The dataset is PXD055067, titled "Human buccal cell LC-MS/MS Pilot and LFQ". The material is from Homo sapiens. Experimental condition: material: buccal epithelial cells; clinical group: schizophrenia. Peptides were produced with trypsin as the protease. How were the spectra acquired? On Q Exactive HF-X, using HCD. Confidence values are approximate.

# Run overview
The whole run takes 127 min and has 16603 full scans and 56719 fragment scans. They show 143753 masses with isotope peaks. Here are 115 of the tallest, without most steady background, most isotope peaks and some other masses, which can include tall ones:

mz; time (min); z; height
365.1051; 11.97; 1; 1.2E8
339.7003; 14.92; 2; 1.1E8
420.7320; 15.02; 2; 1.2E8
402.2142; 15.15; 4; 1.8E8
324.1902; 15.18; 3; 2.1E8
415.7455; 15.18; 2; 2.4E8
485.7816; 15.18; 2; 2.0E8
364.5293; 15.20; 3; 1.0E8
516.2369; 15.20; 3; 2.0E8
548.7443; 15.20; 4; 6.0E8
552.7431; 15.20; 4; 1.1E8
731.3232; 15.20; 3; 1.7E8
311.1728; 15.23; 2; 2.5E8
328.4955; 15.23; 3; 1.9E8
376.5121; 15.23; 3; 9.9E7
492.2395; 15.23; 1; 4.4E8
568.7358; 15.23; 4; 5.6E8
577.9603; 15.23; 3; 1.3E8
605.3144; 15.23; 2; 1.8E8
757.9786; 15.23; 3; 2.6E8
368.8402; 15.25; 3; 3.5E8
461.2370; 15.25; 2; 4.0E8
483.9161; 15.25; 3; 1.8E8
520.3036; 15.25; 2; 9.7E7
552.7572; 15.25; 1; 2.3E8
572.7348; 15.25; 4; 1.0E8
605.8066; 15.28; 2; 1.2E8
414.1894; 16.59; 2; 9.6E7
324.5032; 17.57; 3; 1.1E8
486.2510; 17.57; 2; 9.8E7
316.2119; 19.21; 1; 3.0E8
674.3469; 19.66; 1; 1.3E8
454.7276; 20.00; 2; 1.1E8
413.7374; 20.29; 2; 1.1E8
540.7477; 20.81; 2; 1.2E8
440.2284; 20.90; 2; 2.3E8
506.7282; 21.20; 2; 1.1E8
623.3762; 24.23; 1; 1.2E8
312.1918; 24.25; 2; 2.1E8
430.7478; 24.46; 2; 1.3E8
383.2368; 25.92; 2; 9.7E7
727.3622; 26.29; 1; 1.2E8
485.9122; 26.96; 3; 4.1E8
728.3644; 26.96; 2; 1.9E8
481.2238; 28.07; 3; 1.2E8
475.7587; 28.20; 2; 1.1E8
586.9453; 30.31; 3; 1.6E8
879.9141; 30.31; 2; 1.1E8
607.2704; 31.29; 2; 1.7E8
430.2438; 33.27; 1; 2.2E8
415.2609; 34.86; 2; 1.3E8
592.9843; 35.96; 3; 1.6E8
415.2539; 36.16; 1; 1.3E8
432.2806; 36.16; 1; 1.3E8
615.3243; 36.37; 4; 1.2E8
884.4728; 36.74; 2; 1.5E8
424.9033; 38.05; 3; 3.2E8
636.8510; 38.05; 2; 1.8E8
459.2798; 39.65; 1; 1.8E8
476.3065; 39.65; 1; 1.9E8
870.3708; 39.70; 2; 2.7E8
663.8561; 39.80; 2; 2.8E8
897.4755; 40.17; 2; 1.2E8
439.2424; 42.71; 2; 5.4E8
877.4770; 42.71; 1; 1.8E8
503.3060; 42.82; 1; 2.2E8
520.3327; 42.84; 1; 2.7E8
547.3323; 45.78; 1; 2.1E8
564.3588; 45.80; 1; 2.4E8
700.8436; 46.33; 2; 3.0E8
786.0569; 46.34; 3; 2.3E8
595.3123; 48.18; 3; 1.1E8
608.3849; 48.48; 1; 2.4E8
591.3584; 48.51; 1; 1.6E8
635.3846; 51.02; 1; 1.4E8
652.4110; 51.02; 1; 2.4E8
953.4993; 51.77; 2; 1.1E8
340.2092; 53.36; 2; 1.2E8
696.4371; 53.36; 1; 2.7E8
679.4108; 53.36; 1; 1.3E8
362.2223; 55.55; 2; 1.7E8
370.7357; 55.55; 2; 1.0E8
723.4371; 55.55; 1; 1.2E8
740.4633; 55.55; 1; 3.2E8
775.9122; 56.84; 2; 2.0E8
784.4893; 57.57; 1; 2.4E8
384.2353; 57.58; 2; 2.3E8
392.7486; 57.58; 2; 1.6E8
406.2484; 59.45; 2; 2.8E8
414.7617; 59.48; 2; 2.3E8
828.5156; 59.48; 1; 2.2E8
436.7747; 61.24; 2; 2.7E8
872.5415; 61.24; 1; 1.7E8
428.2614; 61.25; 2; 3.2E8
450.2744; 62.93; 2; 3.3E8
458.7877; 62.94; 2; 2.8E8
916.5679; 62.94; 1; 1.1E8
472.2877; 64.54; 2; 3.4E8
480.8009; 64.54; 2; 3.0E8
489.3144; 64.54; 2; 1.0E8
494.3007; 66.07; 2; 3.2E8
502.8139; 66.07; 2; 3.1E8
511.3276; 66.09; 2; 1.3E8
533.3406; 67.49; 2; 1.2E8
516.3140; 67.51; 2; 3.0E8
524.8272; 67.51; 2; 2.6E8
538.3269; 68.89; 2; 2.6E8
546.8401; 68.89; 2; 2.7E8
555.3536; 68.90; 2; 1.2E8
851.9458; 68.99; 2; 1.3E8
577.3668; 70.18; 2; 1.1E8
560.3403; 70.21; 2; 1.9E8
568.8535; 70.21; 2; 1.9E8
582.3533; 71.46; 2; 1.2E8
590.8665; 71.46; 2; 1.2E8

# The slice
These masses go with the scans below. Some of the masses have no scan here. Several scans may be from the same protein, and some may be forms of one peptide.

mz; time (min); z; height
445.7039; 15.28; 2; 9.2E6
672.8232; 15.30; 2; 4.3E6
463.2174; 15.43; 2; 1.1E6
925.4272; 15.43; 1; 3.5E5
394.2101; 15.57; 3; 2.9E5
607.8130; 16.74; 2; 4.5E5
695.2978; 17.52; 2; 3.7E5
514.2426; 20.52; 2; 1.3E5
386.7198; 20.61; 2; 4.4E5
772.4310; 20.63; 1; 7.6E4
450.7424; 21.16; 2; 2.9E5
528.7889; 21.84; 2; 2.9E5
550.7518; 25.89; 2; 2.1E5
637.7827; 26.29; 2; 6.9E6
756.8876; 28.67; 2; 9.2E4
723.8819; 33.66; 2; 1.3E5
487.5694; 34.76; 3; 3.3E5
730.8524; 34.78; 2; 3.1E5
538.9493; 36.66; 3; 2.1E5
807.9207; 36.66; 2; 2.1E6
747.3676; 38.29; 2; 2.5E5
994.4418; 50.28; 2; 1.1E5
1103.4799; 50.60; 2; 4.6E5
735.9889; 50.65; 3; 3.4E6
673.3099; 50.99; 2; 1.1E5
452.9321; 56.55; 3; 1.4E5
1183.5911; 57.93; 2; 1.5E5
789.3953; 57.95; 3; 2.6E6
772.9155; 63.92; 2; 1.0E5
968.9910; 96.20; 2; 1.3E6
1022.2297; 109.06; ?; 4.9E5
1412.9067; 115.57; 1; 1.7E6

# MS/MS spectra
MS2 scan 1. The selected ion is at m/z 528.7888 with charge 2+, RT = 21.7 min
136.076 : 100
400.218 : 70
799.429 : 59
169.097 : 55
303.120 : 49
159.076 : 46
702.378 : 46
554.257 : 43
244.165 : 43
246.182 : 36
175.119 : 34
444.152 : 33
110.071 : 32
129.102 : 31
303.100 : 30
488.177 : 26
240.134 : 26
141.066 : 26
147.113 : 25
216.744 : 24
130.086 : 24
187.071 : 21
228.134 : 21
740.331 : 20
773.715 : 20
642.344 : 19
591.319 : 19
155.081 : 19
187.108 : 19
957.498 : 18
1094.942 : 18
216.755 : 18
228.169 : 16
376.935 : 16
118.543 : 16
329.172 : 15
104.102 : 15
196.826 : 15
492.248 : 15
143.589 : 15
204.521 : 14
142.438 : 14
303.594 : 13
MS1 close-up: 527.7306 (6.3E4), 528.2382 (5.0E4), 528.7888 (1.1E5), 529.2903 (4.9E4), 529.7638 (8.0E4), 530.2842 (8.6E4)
Candidate peptides:
- VSAPGVQGDVK | 95%
Source protein: Neuroblast differentiation-associated protein AHNAK (AHNAK, Q09666)
What each peak is:
  400.218 y8++
  799.429 y8
  169.097 b2-H2O
  702.378 y7
  554.257 int PGVQGD
  246.182 y2
  129.102 y1-H2O
  240.134 b3-H2O
  147.113 y1
  130.086 y1-NH3
  187.108 b2
  957.498 y10
  228.169 y2-H2O

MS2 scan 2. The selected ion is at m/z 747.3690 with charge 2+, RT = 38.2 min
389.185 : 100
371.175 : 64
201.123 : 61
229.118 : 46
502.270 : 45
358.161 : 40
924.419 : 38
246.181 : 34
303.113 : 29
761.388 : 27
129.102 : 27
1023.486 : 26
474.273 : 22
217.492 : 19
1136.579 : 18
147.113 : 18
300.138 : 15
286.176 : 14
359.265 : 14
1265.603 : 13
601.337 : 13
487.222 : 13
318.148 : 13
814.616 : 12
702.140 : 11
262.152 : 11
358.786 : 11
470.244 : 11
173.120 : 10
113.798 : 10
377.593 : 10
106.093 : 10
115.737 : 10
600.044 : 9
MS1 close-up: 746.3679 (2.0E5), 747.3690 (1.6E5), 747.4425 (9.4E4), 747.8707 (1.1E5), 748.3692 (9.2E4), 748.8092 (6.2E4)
Candidate peptides:
- DIELVM[Dioxidation]SQANVSR | 90%
Source protein: Nascent polypeptide-associated complex subunit alpha (NACA, Q13765)
What each peak is:
  201.123 a2
  229.118 b2
  358.161 b3
  924.419 y8
  761.388 y7
  1023.486 y9
  1136.579 y10
  1265.603 y11
  262.152 y2

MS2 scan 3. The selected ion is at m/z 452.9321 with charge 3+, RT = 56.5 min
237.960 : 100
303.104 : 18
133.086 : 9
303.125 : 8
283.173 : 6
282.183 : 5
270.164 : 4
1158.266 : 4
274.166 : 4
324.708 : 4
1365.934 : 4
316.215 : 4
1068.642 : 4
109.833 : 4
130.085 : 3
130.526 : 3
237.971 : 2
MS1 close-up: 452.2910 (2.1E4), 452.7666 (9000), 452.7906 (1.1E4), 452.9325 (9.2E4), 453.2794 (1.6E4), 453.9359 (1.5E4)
Candidate peptides:
- LPAEKLASVSVSR | 35%
Source protein: IgGFc-binding protein (FCGBP, Q9Y6R7), if the peptide is right
What each peak is:
  282.183 b3
  270.164 b5++
  274.166 y5++

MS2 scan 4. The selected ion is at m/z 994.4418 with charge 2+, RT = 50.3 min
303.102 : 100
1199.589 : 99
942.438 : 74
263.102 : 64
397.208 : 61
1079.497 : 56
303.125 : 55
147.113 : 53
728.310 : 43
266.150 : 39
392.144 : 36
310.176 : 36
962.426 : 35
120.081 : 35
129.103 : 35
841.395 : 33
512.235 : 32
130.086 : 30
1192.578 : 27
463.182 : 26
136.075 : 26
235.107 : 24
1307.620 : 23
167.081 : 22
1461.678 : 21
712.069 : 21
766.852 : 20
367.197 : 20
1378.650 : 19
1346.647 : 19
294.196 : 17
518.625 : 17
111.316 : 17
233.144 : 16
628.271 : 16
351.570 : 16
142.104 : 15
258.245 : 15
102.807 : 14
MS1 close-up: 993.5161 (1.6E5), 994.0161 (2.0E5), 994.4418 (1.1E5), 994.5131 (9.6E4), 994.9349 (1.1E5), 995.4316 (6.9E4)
Candidate peptides:
- FDEAM[Oxidation]ADLHTLSEDSYK | 90%
Source protein: 14-3-3 protein sigma (SFN, P31947)
What each peak is:
  942.438 y8
  263.102 b2
  397.208 y3
  1079.497 y9
  147.113 y1
  728.310 y6
  392.144 b3
  310.176 y2
  120.081 imm(F)
  129.103 y1-H2O
  841.395 y7
  512.235 y4
  130.086 y1-NH3
  1192.578 y10
  463.182 b4
  136.075 imm(Y)
  235.107 a2
  1307.620 y11
  1461.678 y13-CH4SO
  1378.650 y12

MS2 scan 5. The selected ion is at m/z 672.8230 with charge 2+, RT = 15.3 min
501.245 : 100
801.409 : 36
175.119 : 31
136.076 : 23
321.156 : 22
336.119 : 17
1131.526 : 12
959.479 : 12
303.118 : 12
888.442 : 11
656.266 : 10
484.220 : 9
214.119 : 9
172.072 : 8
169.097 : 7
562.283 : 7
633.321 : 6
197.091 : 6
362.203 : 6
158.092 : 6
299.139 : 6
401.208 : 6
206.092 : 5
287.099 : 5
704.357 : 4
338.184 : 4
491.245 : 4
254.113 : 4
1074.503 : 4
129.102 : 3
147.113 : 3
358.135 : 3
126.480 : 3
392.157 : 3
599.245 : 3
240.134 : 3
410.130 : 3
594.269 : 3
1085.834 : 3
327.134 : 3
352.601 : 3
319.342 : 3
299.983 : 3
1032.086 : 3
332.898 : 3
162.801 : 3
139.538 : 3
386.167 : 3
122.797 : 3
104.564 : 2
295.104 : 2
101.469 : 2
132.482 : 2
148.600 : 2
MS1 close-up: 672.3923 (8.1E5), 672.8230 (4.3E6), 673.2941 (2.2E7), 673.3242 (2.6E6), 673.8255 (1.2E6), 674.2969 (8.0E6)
Candidate peptides:
- VNGDASPAAAESGAK | 99%
Source protein: Myristoylated alanine-rich C-kinase substrate (MARCKS, P29966)
What each peak is:
  801.409 y9
  1131.526 y13
  959.479 y11
  888.442 y10
  214.119 b2
  562.283 y6
  633.321 y7
  197.091 b2-NH3
  362.203 y4
  401.208 y9++
  287.099 int NGD
  704.357 y8
  491.245 y5
  254.113 b3-NH3
  1074.503 y12
  129.102 y1-H2O
  147.113 y1
  358.135 int NGDA
  240.134 int PAA
  386.167 b4

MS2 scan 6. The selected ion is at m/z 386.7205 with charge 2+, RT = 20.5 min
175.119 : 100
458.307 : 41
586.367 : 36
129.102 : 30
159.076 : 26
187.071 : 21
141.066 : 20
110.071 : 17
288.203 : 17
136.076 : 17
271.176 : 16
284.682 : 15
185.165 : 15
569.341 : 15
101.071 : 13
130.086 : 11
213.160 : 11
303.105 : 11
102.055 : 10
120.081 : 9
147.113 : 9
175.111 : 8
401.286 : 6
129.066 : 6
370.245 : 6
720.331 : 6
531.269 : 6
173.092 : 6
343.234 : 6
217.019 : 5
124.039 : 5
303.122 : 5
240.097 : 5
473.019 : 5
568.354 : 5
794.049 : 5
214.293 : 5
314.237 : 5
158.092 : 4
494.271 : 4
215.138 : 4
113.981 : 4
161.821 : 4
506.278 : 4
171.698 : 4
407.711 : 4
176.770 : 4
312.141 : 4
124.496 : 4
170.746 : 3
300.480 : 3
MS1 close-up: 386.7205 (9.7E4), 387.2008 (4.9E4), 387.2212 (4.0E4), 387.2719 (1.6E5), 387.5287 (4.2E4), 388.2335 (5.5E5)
Candidate peptides:
- GEQGLLR | 98%
Source protein: Isoform 2 of Tumor protein D52 (TPD52, P55327-2) (or a close relative)
What each peak is:
  175.119 y1
  458.307 y4
  586.367 y5
  159.076 a2
  187.071 b2
  288.203 y2
  271.176 y2-NH3
  569.341 y5-NH3
  101.071 imm(Q)
  102.055 imm(E)
  401.286 y3
  158.092 y1-NH3

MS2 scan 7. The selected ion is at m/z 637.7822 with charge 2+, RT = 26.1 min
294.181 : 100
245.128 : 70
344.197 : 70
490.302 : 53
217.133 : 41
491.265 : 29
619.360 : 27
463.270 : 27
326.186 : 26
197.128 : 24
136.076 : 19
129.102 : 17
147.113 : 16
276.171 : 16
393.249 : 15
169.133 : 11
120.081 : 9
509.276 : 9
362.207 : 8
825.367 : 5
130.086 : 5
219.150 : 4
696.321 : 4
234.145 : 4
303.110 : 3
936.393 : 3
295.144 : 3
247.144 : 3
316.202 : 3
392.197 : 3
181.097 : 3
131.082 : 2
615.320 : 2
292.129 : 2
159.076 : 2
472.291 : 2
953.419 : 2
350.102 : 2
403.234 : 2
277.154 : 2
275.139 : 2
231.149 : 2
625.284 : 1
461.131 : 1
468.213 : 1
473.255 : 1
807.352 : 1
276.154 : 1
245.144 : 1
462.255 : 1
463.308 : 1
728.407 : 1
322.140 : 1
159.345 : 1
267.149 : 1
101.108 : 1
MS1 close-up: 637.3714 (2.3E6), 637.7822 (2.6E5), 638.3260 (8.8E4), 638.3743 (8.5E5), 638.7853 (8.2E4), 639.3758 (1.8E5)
Candidate peptides:
- SAYQEAM[Dioxidation]DISK | 40%
Source protein: 14-3-3 protein sigma (SFN, P31947), if the peptide is right
What each peak is:
  136.076 imm(Y)
  129.102 y1-H2O
  147.113 y1
  825.367 y7
  130.086 y1-NH3
  696.321 y6
  234.145 y2
  936.393 y8-NH3
  131.082 a2
  159.076 b2
  953.419 y8
  625.284 y5
  468.213 y8-H2O++
  807.352 y7-H2O
  462.255 y4
  322.140 b3
  101.108 imm(K)

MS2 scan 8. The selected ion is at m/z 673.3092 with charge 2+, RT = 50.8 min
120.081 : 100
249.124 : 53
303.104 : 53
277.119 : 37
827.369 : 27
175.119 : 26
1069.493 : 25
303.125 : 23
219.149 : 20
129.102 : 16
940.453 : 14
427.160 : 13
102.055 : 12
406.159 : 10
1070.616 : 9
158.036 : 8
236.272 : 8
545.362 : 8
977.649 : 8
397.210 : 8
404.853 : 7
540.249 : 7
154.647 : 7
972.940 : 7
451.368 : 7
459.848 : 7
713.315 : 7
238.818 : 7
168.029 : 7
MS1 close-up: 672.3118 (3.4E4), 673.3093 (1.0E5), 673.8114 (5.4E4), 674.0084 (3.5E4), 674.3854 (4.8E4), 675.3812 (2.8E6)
Candidate peptides:
- FEELNM[Dioxidation]DLFR | 85%
Source protein: Endoplasmic reticulum chaperone BiP (HSPA5, P11021)
What each peak is:
  120.081 imm(F)
  249.124 a2
  277.119 b2
  827.369 y6
  175.119 y1
  1069.493 y8
  940.453 y7
  102.055 imm(E)
  406.159 b3
  713.315 y5

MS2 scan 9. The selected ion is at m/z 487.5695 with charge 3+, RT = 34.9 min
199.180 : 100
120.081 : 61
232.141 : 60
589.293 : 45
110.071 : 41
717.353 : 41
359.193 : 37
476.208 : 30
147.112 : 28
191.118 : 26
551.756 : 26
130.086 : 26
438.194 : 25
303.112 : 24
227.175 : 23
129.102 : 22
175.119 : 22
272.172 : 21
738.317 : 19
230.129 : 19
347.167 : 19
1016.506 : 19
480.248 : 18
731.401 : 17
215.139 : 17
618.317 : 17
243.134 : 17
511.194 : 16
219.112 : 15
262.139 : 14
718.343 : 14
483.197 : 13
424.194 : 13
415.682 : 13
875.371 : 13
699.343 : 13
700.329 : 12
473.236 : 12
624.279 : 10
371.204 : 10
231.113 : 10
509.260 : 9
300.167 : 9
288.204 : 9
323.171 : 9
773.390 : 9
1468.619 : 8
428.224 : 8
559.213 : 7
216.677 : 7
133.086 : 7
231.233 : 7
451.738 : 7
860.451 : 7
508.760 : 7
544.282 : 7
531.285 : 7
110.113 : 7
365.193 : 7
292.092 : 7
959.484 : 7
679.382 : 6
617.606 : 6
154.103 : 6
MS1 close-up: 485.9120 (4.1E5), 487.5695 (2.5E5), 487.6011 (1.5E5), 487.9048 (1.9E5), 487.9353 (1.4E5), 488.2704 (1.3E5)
Candidate peptides:
- [Gln->pyro-Glu]-QFDHLNHLNPDK | 99%
Source protein: Nucleobindin-2 (NUCB2, P80303)
What each peak is:
  120.081 imm(F)
  110.071 imm(H)
  359.193 y3
  147.112 y1
  551.756 b9++
  130.086 y1-NH3
  438.194 b7++
  129.102 y1-H2O
  738.317 b6
  511.194 b4
  262.139 y2
  483.197 a4
  875.371 b7
  473.236 y4
  624.279 b5
  231.113 a2
  544.282 y9++
  365.193 int HLN

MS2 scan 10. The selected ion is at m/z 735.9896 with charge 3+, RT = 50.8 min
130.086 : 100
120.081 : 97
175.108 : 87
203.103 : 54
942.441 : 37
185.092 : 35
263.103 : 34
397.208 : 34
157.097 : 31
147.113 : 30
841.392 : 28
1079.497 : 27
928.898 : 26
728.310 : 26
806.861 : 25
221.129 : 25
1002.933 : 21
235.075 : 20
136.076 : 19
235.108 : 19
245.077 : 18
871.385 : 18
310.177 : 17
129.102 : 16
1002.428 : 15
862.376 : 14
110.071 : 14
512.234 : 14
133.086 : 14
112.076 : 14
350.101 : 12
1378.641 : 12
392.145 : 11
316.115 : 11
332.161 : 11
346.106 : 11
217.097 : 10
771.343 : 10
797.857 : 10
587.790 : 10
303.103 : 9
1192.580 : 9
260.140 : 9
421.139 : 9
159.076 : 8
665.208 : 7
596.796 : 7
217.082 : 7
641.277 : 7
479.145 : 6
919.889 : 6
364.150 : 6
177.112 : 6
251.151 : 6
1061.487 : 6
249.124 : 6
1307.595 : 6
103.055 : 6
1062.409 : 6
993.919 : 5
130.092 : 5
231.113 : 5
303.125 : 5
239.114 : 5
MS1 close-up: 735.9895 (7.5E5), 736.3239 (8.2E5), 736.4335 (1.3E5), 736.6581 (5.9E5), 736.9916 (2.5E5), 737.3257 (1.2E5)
Relative to scan 4, the neutral mass is about 218.08 Da heavier. Shared peaks include scan 4's y3, y4, y6, y7, y8, y9, y10 and y12.
Candidate peptides:
- TTFDEAM[Dioxidation]ADLHTLSEDSYK | 90%
Source protein: 14-3-3 protein sigma (SFN, P31947)
What each peak is:
  130.086 y1-NH3
  120.081 imm(F)
  175.108 a2
  203.103 b2
  942.441 y8
  185.092 b2-H2O
  263.103 int FD
  397.208 y3
  147.113 y1
  841.392 y7
  1079.497 y9
  928.898 y16++
  728.310 y6
  806.861 y14++
  221.129 int TF-CO
  1002.933 y17++ iso1
  235.075 int AM[Dioxidation]
  136.076 imm(Y)
  235.108 int FD-CO
  245.077 int DE
  871.385 y15++
  310.177 y2
  129.102 y1-H2O
  1002.428 y17++
  862.376 y15-H2O++
  110.071 imm(H)
  512.234 y4
  350.101 int M[Dioxidation]AD
  1378.641 y12
  392.145 int FDE
  316.115 int DEA
  332.161 b3-H2O
  771.343 y13++
  797.857 y14-H2O++
  587.790 y10-H2O++
  1192.580 y10
  421.139 int AM[Dioxidation]AD
  596.796 y10++
  217.082 int SE
  641.277 y5
  479.145 int DEAM[Dioxidation]
  919.889 y16-H2O++
  364.150 int TFD
  251.151 int LH
  1061.487 y9-H2O
  249.124 int TF
  993.919 y17-NH3++
  231.113 int TF-H2O
  239.114 int HT

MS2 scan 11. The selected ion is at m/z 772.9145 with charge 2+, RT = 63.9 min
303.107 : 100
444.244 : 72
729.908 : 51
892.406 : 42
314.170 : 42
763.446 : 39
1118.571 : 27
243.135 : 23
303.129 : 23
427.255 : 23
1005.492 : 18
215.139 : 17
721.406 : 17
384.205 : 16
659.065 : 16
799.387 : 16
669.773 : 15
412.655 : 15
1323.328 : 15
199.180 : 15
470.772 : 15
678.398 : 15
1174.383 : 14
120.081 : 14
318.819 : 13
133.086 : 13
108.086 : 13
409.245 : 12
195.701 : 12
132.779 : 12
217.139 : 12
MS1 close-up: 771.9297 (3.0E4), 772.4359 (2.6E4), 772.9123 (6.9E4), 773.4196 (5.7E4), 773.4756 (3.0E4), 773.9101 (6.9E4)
Candidate peptides:
- ELAILLGM[Dioxidation]LDPAEK | 40%
Source protein: Peroxiredoxin-6 (PRDX6, P30041), if the peptide is right
What each peak is:
  444.244 y4
  892.406 y8
  314.170 b3
  1118.571 y10
  243.135 b2
  427.255 b4
  1005.492 y9
  215.139 a2
  409.245 b4-H2O

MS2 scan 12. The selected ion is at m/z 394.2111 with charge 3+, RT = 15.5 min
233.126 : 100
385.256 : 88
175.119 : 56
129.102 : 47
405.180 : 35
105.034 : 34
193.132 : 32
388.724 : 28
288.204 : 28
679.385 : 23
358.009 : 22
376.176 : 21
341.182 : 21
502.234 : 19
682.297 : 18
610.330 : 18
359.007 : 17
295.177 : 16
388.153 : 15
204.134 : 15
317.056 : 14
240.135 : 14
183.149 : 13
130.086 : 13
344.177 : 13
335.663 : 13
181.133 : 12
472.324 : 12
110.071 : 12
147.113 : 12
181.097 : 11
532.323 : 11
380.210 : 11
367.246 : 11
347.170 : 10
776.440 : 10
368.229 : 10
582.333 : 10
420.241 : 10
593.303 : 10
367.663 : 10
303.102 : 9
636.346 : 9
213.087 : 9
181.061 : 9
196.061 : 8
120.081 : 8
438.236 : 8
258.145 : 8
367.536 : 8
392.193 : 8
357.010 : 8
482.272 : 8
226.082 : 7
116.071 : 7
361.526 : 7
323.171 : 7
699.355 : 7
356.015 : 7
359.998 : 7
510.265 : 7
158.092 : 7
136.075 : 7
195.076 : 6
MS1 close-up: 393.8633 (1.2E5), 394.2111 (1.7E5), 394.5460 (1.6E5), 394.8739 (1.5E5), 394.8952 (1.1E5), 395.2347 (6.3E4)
Candidate peptides:
- KEM[Oxidation]PPT[Dehydrated]NPIR | 90%
Source protein: 14-3-3 protein sigma (SFN, P31947)
What each peak is:
  385.256 y3
  175.119 y1
  405.180 b3
  193.132 y3++
  388.724 y7++
  288.204 y2
  679.385 y6
  341.182 b3-CH4SO
  502.234 b4
  388.153 b3-NH3
  240.135 b2-H2O
  380.210 y7-NH3++
  367.246 y3-H2O
  776.440 y7
  368.229 y3-NH3
  582.333 y5
  438.236 b4-CH4SO
  258.145 b2
  392.193 int PPT[Dehydrated]N
  482.272 y4-NH3
  158.092 y1-NH3

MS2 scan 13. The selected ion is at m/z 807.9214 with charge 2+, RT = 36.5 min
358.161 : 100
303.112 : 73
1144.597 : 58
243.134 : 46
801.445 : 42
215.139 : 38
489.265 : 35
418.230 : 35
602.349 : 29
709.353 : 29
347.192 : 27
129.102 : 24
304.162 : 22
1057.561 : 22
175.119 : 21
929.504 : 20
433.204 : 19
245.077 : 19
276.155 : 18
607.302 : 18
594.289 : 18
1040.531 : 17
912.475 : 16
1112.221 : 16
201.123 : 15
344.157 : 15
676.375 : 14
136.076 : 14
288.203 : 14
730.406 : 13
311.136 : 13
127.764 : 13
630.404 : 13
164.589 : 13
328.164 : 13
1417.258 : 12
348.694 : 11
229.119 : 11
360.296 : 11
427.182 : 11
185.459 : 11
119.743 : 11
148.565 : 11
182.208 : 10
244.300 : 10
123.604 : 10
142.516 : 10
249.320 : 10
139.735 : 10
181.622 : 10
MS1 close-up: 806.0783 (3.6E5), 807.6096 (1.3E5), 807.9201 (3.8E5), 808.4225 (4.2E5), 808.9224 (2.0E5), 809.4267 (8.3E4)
Candidate peptides:
- IEDLSQQAQLAAAEK | 99%
Source protein: Nascent polypeptide-associated complex subunit alpha (NACA, Q13765)
What each peak is:
  358.161 b3
  1144.597 y11
  243.134 b2
  801.445 y8
  215.139 a2
  489.265 y5
  418.230 y4
  602.349 y6
  347.192 y3
  129.102 y1-H2O
  1057.561 y10
  929.504 y9
  245.077 int ED
  276.155 y2
  1040.531 y10-NH3
  912.475 y9-NH3
  201.123 int LS
  344.157 int SQQ
  730.406 y7
  328.164 int QQA
  229.119 int DL

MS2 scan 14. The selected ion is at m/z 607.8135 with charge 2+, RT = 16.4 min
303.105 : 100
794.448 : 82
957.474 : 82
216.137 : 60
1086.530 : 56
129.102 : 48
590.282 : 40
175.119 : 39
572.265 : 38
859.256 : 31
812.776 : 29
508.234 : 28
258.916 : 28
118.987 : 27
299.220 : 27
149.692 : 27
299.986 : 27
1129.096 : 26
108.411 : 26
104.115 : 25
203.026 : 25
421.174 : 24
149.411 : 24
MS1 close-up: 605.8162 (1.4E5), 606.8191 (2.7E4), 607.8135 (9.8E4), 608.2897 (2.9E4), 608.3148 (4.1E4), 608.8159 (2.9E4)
Candidate peptides:
- KEM[Dioxidation]PPTNPIR | 40%
Source protein: 14-3-3 protein sigma (SFN, P31947), if the peptide is right
What each peak is:
  794.448 y7
  957.474 y8
  1086.530 y9
  175.119 y1
  421.174 b3

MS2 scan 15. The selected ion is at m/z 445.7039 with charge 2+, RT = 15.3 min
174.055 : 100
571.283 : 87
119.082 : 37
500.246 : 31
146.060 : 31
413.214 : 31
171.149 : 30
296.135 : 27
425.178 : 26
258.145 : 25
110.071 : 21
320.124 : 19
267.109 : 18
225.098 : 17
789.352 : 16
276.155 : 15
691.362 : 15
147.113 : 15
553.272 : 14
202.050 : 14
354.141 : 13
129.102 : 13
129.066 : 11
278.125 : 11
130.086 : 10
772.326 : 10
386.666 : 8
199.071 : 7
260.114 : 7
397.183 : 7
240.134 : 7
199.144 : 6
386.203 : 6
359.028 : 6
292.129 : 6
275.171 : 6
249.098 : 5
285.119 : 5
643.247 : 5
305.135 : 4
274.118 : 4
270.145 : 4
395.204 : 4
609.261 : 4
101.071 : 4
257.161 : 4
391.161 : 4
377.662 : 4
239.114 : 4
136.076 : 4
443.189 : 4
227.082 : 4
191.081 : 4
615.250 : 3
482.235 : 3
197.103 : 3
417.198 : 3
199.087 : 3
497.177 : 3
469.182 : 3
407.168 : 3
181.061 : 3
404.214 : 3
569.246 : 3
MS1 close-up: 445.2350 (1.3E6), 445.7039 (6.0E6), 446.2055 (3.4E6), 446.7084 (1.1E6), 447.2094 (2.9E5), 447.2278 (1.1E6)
Candidate peptides:
- GTHTW[Dioxidation]EK | 90%
Source protein: Ubiquinone biosynthesis O-methyltransferase, mitochondrial (COQ3, Q9NZJ6)
What each peak is:
  296.135 b3
  258.145 y2-H2O
  110.071 imm(H)
  276.155 y2
  147.113 y1
  129.102 y1-H2O
  278.125 b3-H2O
  130.086 y1-NH3
  397.183 b4
  615.250 b5
  417.198 y6++

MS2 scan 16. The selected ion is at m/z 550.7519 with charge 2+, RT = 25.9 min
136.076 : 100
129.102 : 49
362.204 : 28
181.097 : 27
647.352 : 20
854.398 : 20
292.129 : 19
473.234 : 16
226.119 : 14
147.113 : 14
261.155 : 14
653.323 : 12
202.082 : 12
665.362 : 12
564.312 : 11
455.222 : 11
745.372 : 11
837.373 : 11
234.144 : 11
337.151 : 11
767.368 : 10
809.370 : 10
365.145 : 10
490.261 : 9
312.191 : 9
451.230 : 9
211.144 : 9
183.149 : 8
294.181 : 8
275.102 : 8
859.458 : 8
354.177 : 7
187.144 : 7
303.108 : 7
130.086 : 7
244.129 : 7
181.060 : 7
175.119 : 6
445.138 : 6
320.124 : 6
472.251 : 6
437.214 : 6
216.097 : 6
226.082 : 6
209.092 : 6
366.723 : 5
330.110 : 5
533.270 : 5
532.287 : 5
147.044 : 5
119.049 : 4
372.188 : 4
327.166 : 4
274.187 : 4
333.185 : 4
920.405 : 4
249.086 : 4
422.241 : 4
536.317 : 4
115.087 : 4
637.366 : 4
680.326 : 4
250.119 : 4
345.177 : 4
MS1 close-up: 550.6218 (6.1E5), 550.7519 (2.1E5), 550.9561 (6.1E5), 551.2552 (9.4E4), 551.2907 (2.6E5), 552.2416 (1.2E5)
Candidate peptides:
- YQEAM[Oxidation]DISK | 70%
Source protein: 14-3-3 protein sigma (SFN, P31947), if the peptide is right
What each peak is:
  136.076 imm(Y)
  129.102 y1-H2O
  292.129 b2
  147.113 y1
  745.372 y7-CH4SO
  234.144 y2
  809.370 y7
  275.102 b2-NH3
  130.086 y1-NH3
  920.405 y8-NH3
  680.326 y6

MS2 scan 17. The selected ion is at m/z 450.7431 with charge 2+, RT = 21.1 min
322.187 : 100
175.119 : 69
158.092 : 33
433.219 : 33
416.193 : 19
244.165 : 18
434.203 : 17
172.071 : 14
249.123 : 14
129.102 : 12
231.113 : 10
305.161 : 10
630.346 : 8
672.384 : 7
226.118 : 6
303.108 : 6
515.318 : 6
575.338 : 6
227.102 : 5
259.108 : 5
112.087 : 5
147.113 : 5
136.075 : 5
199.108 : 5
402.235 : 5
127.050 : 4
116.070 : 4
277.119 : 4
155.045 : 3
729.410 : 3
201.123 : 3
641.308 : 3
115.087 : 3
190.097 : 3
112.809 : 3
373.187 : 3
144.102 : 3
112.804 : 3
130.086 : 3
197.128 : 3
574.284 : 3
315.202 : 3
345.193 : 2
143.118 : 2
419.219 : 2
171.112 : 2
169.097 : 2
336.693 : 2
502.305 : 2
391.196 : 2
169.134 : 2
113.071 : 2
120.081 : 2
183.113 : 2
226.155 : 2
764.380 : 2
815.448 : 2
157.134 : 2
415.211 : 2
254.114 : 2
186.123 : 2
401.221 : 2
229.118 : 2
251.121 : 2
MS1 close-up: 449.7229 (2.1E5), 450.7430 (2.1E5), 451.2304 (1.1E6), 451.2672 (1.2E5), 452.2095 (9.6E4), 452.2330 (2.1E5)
Candidate peptides:
- GNVDISAPK | 90%
Source protein: Neuroblast differentiation-associated protein AHNAK (AHNAK, Q09666)
What each peak is:
  244.165 y2
  172.071 b2
  129.102 y1-H2O
  630.346 y6
  515.318 y5
  147.113 y1
  402.235 y4
  155.045 b2-NH3
  729.410 y7
  130.086 y1-NH3
  315.202 y3
  226.155 y2-H2O
  254.114 b3-NH3

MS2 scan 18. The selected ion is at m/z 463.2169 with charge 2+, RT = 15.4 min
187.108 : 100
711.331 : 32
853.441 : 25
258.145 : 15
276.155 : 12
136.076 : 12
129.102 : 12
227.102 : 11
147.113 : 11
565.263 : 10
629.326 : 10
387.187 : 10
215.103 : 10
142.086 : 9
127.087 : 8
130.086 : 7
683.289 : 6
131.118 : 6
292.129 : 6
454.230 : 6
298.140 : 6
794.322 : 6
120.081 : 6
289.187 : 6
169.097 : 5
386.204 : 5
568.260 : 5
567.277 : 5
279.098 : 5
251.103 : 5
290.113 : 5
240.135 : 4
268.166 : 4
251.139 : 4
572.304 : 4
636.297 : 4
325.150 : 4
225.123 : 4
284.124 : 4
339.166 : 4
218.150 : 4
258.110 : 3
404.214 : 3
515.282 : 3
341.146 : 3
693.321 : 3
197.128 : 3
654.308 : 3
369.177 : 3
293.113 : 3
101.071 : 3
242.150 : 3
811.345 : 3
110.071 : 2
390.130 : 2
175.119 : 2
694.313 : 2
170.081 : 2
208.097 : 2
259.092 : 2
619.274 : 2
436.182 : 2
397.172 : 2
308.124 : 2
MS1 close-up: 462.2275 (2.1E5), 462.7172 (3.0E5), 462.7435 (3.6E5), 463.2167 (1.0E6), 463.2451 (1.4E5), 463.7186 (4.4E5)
Candidate peptides:
- DVGSYQEK | 99%
Source protein: Scavenger receptor cysteine-rich domain-containing protein DMBT1 (DMBT1, Q9UGM3)
What each peak is:
  187.108 a2
  711.331 y6
  258.145 y2-H2O
  276.155 y2
  136.076 imm(Y)
  129.102 y1-H2O
  147.113 y1
  387.187 y3-NH3
  215.103 b2
  130.086 y1-NH3
  292.129 int YQ
  386.204 y3-H2O
  567.277 y4
  251.103 int SY
  290.113 int GSY-H2O
  636.297 y5-H2O
  258.110 int QE
  404.214 y3
  341.146 b4-H2O
  693.321 y6-H2O
  654.308 y5
  101.071 imm(Q)
  436.182 int GSYQ
  308.124 int GSY

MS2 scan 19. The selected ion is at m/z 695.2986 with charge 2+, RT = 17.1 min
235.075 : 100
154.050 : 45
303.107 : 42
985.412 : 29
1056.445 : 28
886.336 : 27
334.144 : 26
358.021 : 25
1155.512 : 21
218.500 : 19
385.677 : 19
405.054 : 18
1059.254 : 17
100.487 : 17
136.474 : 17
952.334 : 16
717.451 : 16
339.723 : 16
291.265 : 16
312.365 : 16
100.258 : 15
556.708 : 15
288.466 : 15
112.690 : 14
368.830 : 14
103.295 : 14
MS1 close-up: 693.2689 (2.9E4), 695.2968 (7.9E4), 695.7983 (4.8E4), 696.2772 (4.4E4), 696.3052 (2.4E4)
Candidate peptides:
- SM[Oxidation]VAVM[Dioxidation]DSDTTGK | 35%
Source protein: Calpain small subunit 1 (CAPNS1, P04632), if the peptide is right
What each peak is:
  235.075 b2
  985.412 y9
  1056.445 y10
  886.336 y8
  334.144 b3
  1155.512 y11

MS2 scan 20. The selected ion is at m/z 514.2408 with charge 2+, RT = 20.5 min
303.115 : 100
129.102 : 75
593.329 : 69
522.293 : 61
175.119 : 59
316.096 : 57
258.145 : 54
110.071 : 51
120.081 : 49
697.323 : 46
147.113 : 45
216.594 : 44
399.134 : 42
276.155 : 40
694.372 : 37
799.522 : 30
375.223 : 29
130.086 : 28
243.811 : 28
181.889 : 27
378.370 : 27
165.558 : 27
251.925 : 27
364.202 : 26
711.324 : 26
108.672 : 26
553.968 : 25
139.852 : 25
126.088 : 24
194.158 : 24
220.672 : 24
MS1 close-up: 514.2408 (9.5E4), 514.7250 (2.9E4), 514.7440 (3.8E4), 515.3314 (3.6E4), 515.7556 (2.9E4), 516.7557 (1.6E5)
Candidate peptides:
- EGM[Oxidation]TAFVEK | 98%
Source protein: Enoyl-CoA hydratase, mitochondrial (ECHS1, P30084)
What each peak is:
  129.102 y1-H2O
  593.329 y5
  522.293 y4
  316.096 b3-H2O
  258.145 y2-H2O
  120.081 imm(F)
  147.113 y1
  276.155 y2
  694.372 y6
  375.223 y3
  130.086 y1-NH3

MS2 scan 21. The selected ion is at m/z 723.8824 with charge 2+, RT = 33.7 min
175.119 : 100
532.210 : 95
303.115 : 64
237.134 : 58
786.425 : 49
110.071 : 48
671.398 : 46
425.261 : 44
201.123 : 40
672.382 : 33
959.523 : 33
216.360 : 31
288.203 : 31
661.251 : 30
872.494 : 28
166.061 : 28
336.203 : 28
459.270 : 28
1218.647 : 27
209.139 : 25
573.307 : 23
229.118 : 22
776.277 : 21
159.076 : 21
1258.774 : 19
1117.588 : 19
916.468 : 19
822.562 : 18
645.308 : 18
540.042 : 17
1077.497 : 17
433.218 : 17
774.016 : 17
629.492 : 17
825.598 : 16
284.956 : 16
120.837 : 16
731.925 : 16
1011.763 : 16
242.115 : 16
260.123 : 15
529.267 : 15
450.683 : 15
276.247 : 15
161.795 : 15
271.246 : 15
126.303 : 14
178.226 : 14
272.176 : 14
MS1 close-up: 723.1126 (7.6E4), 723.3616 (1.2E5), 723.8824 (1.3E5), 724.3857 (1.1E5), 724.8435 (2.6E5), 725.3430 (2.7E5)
Candidate peptides:
- EVTGTSSLVNGNLR | 99%
Source protein: Uncharacterized protein C6orf132 (C6orf132, Q5T0Z8)
What each peak is:
  175.119 y1
  201.123 a2
  672.382 y6
  959.523 y9
  288.203 y2
  872.494 y8
  459.270 y4
  1218.647 y12
  573.307 y5
  229.118 b2
  1117.588 y11
  242.115 int TGT-H2O
  260.123 int TGT

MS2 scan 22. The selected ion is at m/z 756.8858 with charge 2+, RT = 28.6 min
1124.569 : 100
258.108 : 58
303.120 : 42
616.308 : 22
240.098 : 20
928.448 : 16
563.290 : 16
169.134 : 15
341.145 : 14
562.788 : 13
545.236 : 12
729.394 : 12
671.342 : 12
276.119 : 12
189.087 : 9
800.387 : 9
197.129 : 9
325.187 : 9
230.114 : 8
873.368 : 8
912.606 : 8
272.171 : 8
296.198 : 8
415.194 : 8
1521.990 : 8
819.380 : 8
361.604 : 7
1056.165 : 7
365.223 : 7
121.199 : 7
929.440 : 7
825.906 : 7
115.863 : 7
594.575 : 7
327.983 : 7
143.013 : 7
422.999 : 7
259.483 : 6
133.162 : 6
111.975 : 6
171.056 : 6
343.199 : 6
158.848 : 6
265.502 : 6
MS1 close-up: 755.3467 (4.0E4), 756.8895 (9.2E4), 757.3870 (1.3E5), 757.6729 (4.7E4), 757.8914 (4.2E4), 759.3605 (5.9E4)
Candidate peptides:
- TSSIPVQEAQEAPR | 99%
Source protein: Uncharacterized protein C6orf132 (C6orf132, Q5T0Z8)
What each peak is:
  1124.569 y10
  258.108 b3-H2O
  928.448 y8
  563.290 y10++ iso1
  169.134 int PV-CO
  562.788 y10++
  671.342 y6
  276.119 b3
  189.087 b2
  800.387 y7
  197.129 int PV
  325.187 int PVQ
  272.171 y2

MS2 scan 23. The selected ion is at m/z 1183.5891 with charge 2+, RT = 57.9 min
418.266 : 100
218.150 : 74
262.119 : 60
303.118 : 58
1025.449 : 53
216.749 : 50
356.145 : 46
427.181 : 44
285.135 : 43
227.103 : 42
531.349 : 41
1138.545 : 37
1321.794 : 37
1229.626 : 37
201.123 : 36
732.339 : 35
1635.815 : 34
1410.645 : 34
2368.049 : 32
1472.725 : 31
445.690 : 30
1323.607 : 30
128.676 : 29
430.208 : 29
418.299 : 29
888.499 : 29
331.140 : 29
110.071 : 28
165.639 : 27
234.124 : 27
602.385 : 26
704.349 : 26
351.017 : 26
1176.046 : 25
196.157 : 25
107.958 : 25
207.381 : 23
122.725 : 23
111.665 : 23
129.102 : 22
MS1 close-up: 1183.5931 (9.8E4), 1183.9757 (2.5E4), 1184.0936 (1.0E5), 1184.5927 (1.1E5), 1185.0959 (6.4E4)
Candidate peptides:
- NFSVFHYEIANSPEEAISLAK | 90%
Source protein: 14-3-3 protein sigma (SFN, P31947)
What each peak is:
  418.266 y4
  218.150 y2
  262.119 b2
  356.145 int PEE
  427.181 int PEEA
  531.349 y5
  1229.626 y12
  201.123 y2-NH3
  732.339 b6
  430.208 b4-H2O
  331.140 b3-H2O
  110.071 imm(H)
  234.124 a2
  602.385 y6
  704.349 a6
  129.102 y1-H2O

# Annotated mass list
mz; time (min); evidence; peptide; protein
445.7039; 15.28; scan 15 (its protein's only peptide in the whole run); GTHTW[Dioxidation]EK; COQ3 (rests on one peptide)
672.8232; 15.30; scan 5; VNGDASPAAAESGAK; MARCKS
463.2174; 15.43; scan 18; DVGSYQEK; DMBT1
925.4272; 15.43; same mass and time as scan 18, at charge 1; DVGSYQEK; DMBT1
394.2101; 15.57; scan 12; KEM[Oxidation]PPT[Dehydrated]NPIR; SFN
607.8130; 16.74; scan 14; KEM[Dioxidation]PPTNPIR (only a guess); SFN, if the peptide is right
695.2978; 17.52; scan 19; SM[Oxidation]VAVM[Dioxidation]DSDTTGK (only a guess); CAPNS1, if the peptide is right
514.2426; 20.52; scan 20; EGM[Oxidation]TAFVEK; ECHS1
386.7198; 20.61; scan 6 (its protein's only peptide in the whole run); GEQGLLR; TPD52 (or a close relative) (rests on one peptide)
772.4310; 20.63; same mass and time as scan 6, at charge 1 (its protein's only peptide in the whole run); GEQGLLR; TPD52 (or a close relative) (rests on one peptide)
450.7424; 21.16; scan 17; GNVDISAPK; AHNAK
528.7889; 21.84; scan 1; VSAPGVQGDVK; AHNAK
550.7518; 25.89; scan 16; YQEAM[Oxidation]DISK (uncertain); SFN, if the peptide is right
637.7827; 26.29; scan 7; SAYQEAM[Dioxidation]DISK (only a guess); SFN, if the peptide is right
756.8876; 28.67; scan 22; TSSIPVQEAQEAPR; C6orf132
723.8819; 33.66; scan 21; EVTGTSSLVNGNLR; C6orf132
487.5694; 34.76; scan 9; [Gln->pyro-Glu]-QFDHLNHLNPDK; NUCB2
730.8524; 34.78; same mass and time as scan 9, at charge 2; [Gln->pyro-Glu]-QFDHLNHLNPDK; NUCB2
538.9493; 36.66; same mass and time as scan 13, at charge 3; IEDLSQQAQLAAAEK; NACA
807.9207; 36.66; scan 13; IEDLSQQAQLAAAEK; NACA
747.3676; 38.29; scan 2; DIELVM[Dioxidation]SQANVSR; NACA
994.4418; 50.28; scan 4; FDEAM[Oxidation]ADLHTLSEDSYK; SFN
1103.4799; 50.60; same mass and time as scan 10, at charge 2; TTFDEAM[Dioxidation]ADLHTLSEDSYK; SFN
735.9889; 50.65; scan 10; TTFDEAM[Dioxidation]ADLHTLSEDSYK; SFN
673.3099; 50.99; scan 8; FEELNM[Dioxidation]DLFR; HSPA5
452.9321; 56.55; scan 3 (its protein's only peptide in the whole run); LPAEKLASVSVSR (only a guess); FCGBP, if the peptide is right (rests on one peptide)
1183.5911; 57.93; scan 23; NFSVFHYEIANSPEEAISLAK; SFN
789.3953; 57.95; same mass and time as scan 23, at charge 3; NFSVFHYEIANSPEEAISLAK; SFN
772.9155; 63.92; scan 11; ELAILLGM[Dioxidation]LDPAEK (only a guess); PRDX6, if the peptide is right
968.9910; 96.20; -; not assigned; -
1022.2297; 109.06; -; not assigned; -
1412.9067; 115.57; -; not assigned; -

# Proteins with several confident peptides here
- Scans 1 and 17: 2 peptides of Neuroblast differentiation-associated protein AHNAK (AHNAK, Q09666). These scans cover residues 520-530 and 1083-1091 of its 5890 residues.
- Scans 2 and 13: 2 peptides of Nascent polypeptide-associated complex subunit alpha (NACA, Q13765). These scans cover residues 128-142 and 180-192 of its 215 residues.
- Scans 4, 10, 12 and 23: 4 peptides of 14-3-3 protein sigma (SFN, P31947). These scans cover residues 160-169 and 175-214 of its 248 residues. Scans 7, 14 and 16 may belong here too.
- Scans 21 and 22: 2 peptides of Uncharacterized protein C6orf132 (C6orf132, Q5T0Z8). These scans cover residues 107-120 and 312-325 of its 1188 residues.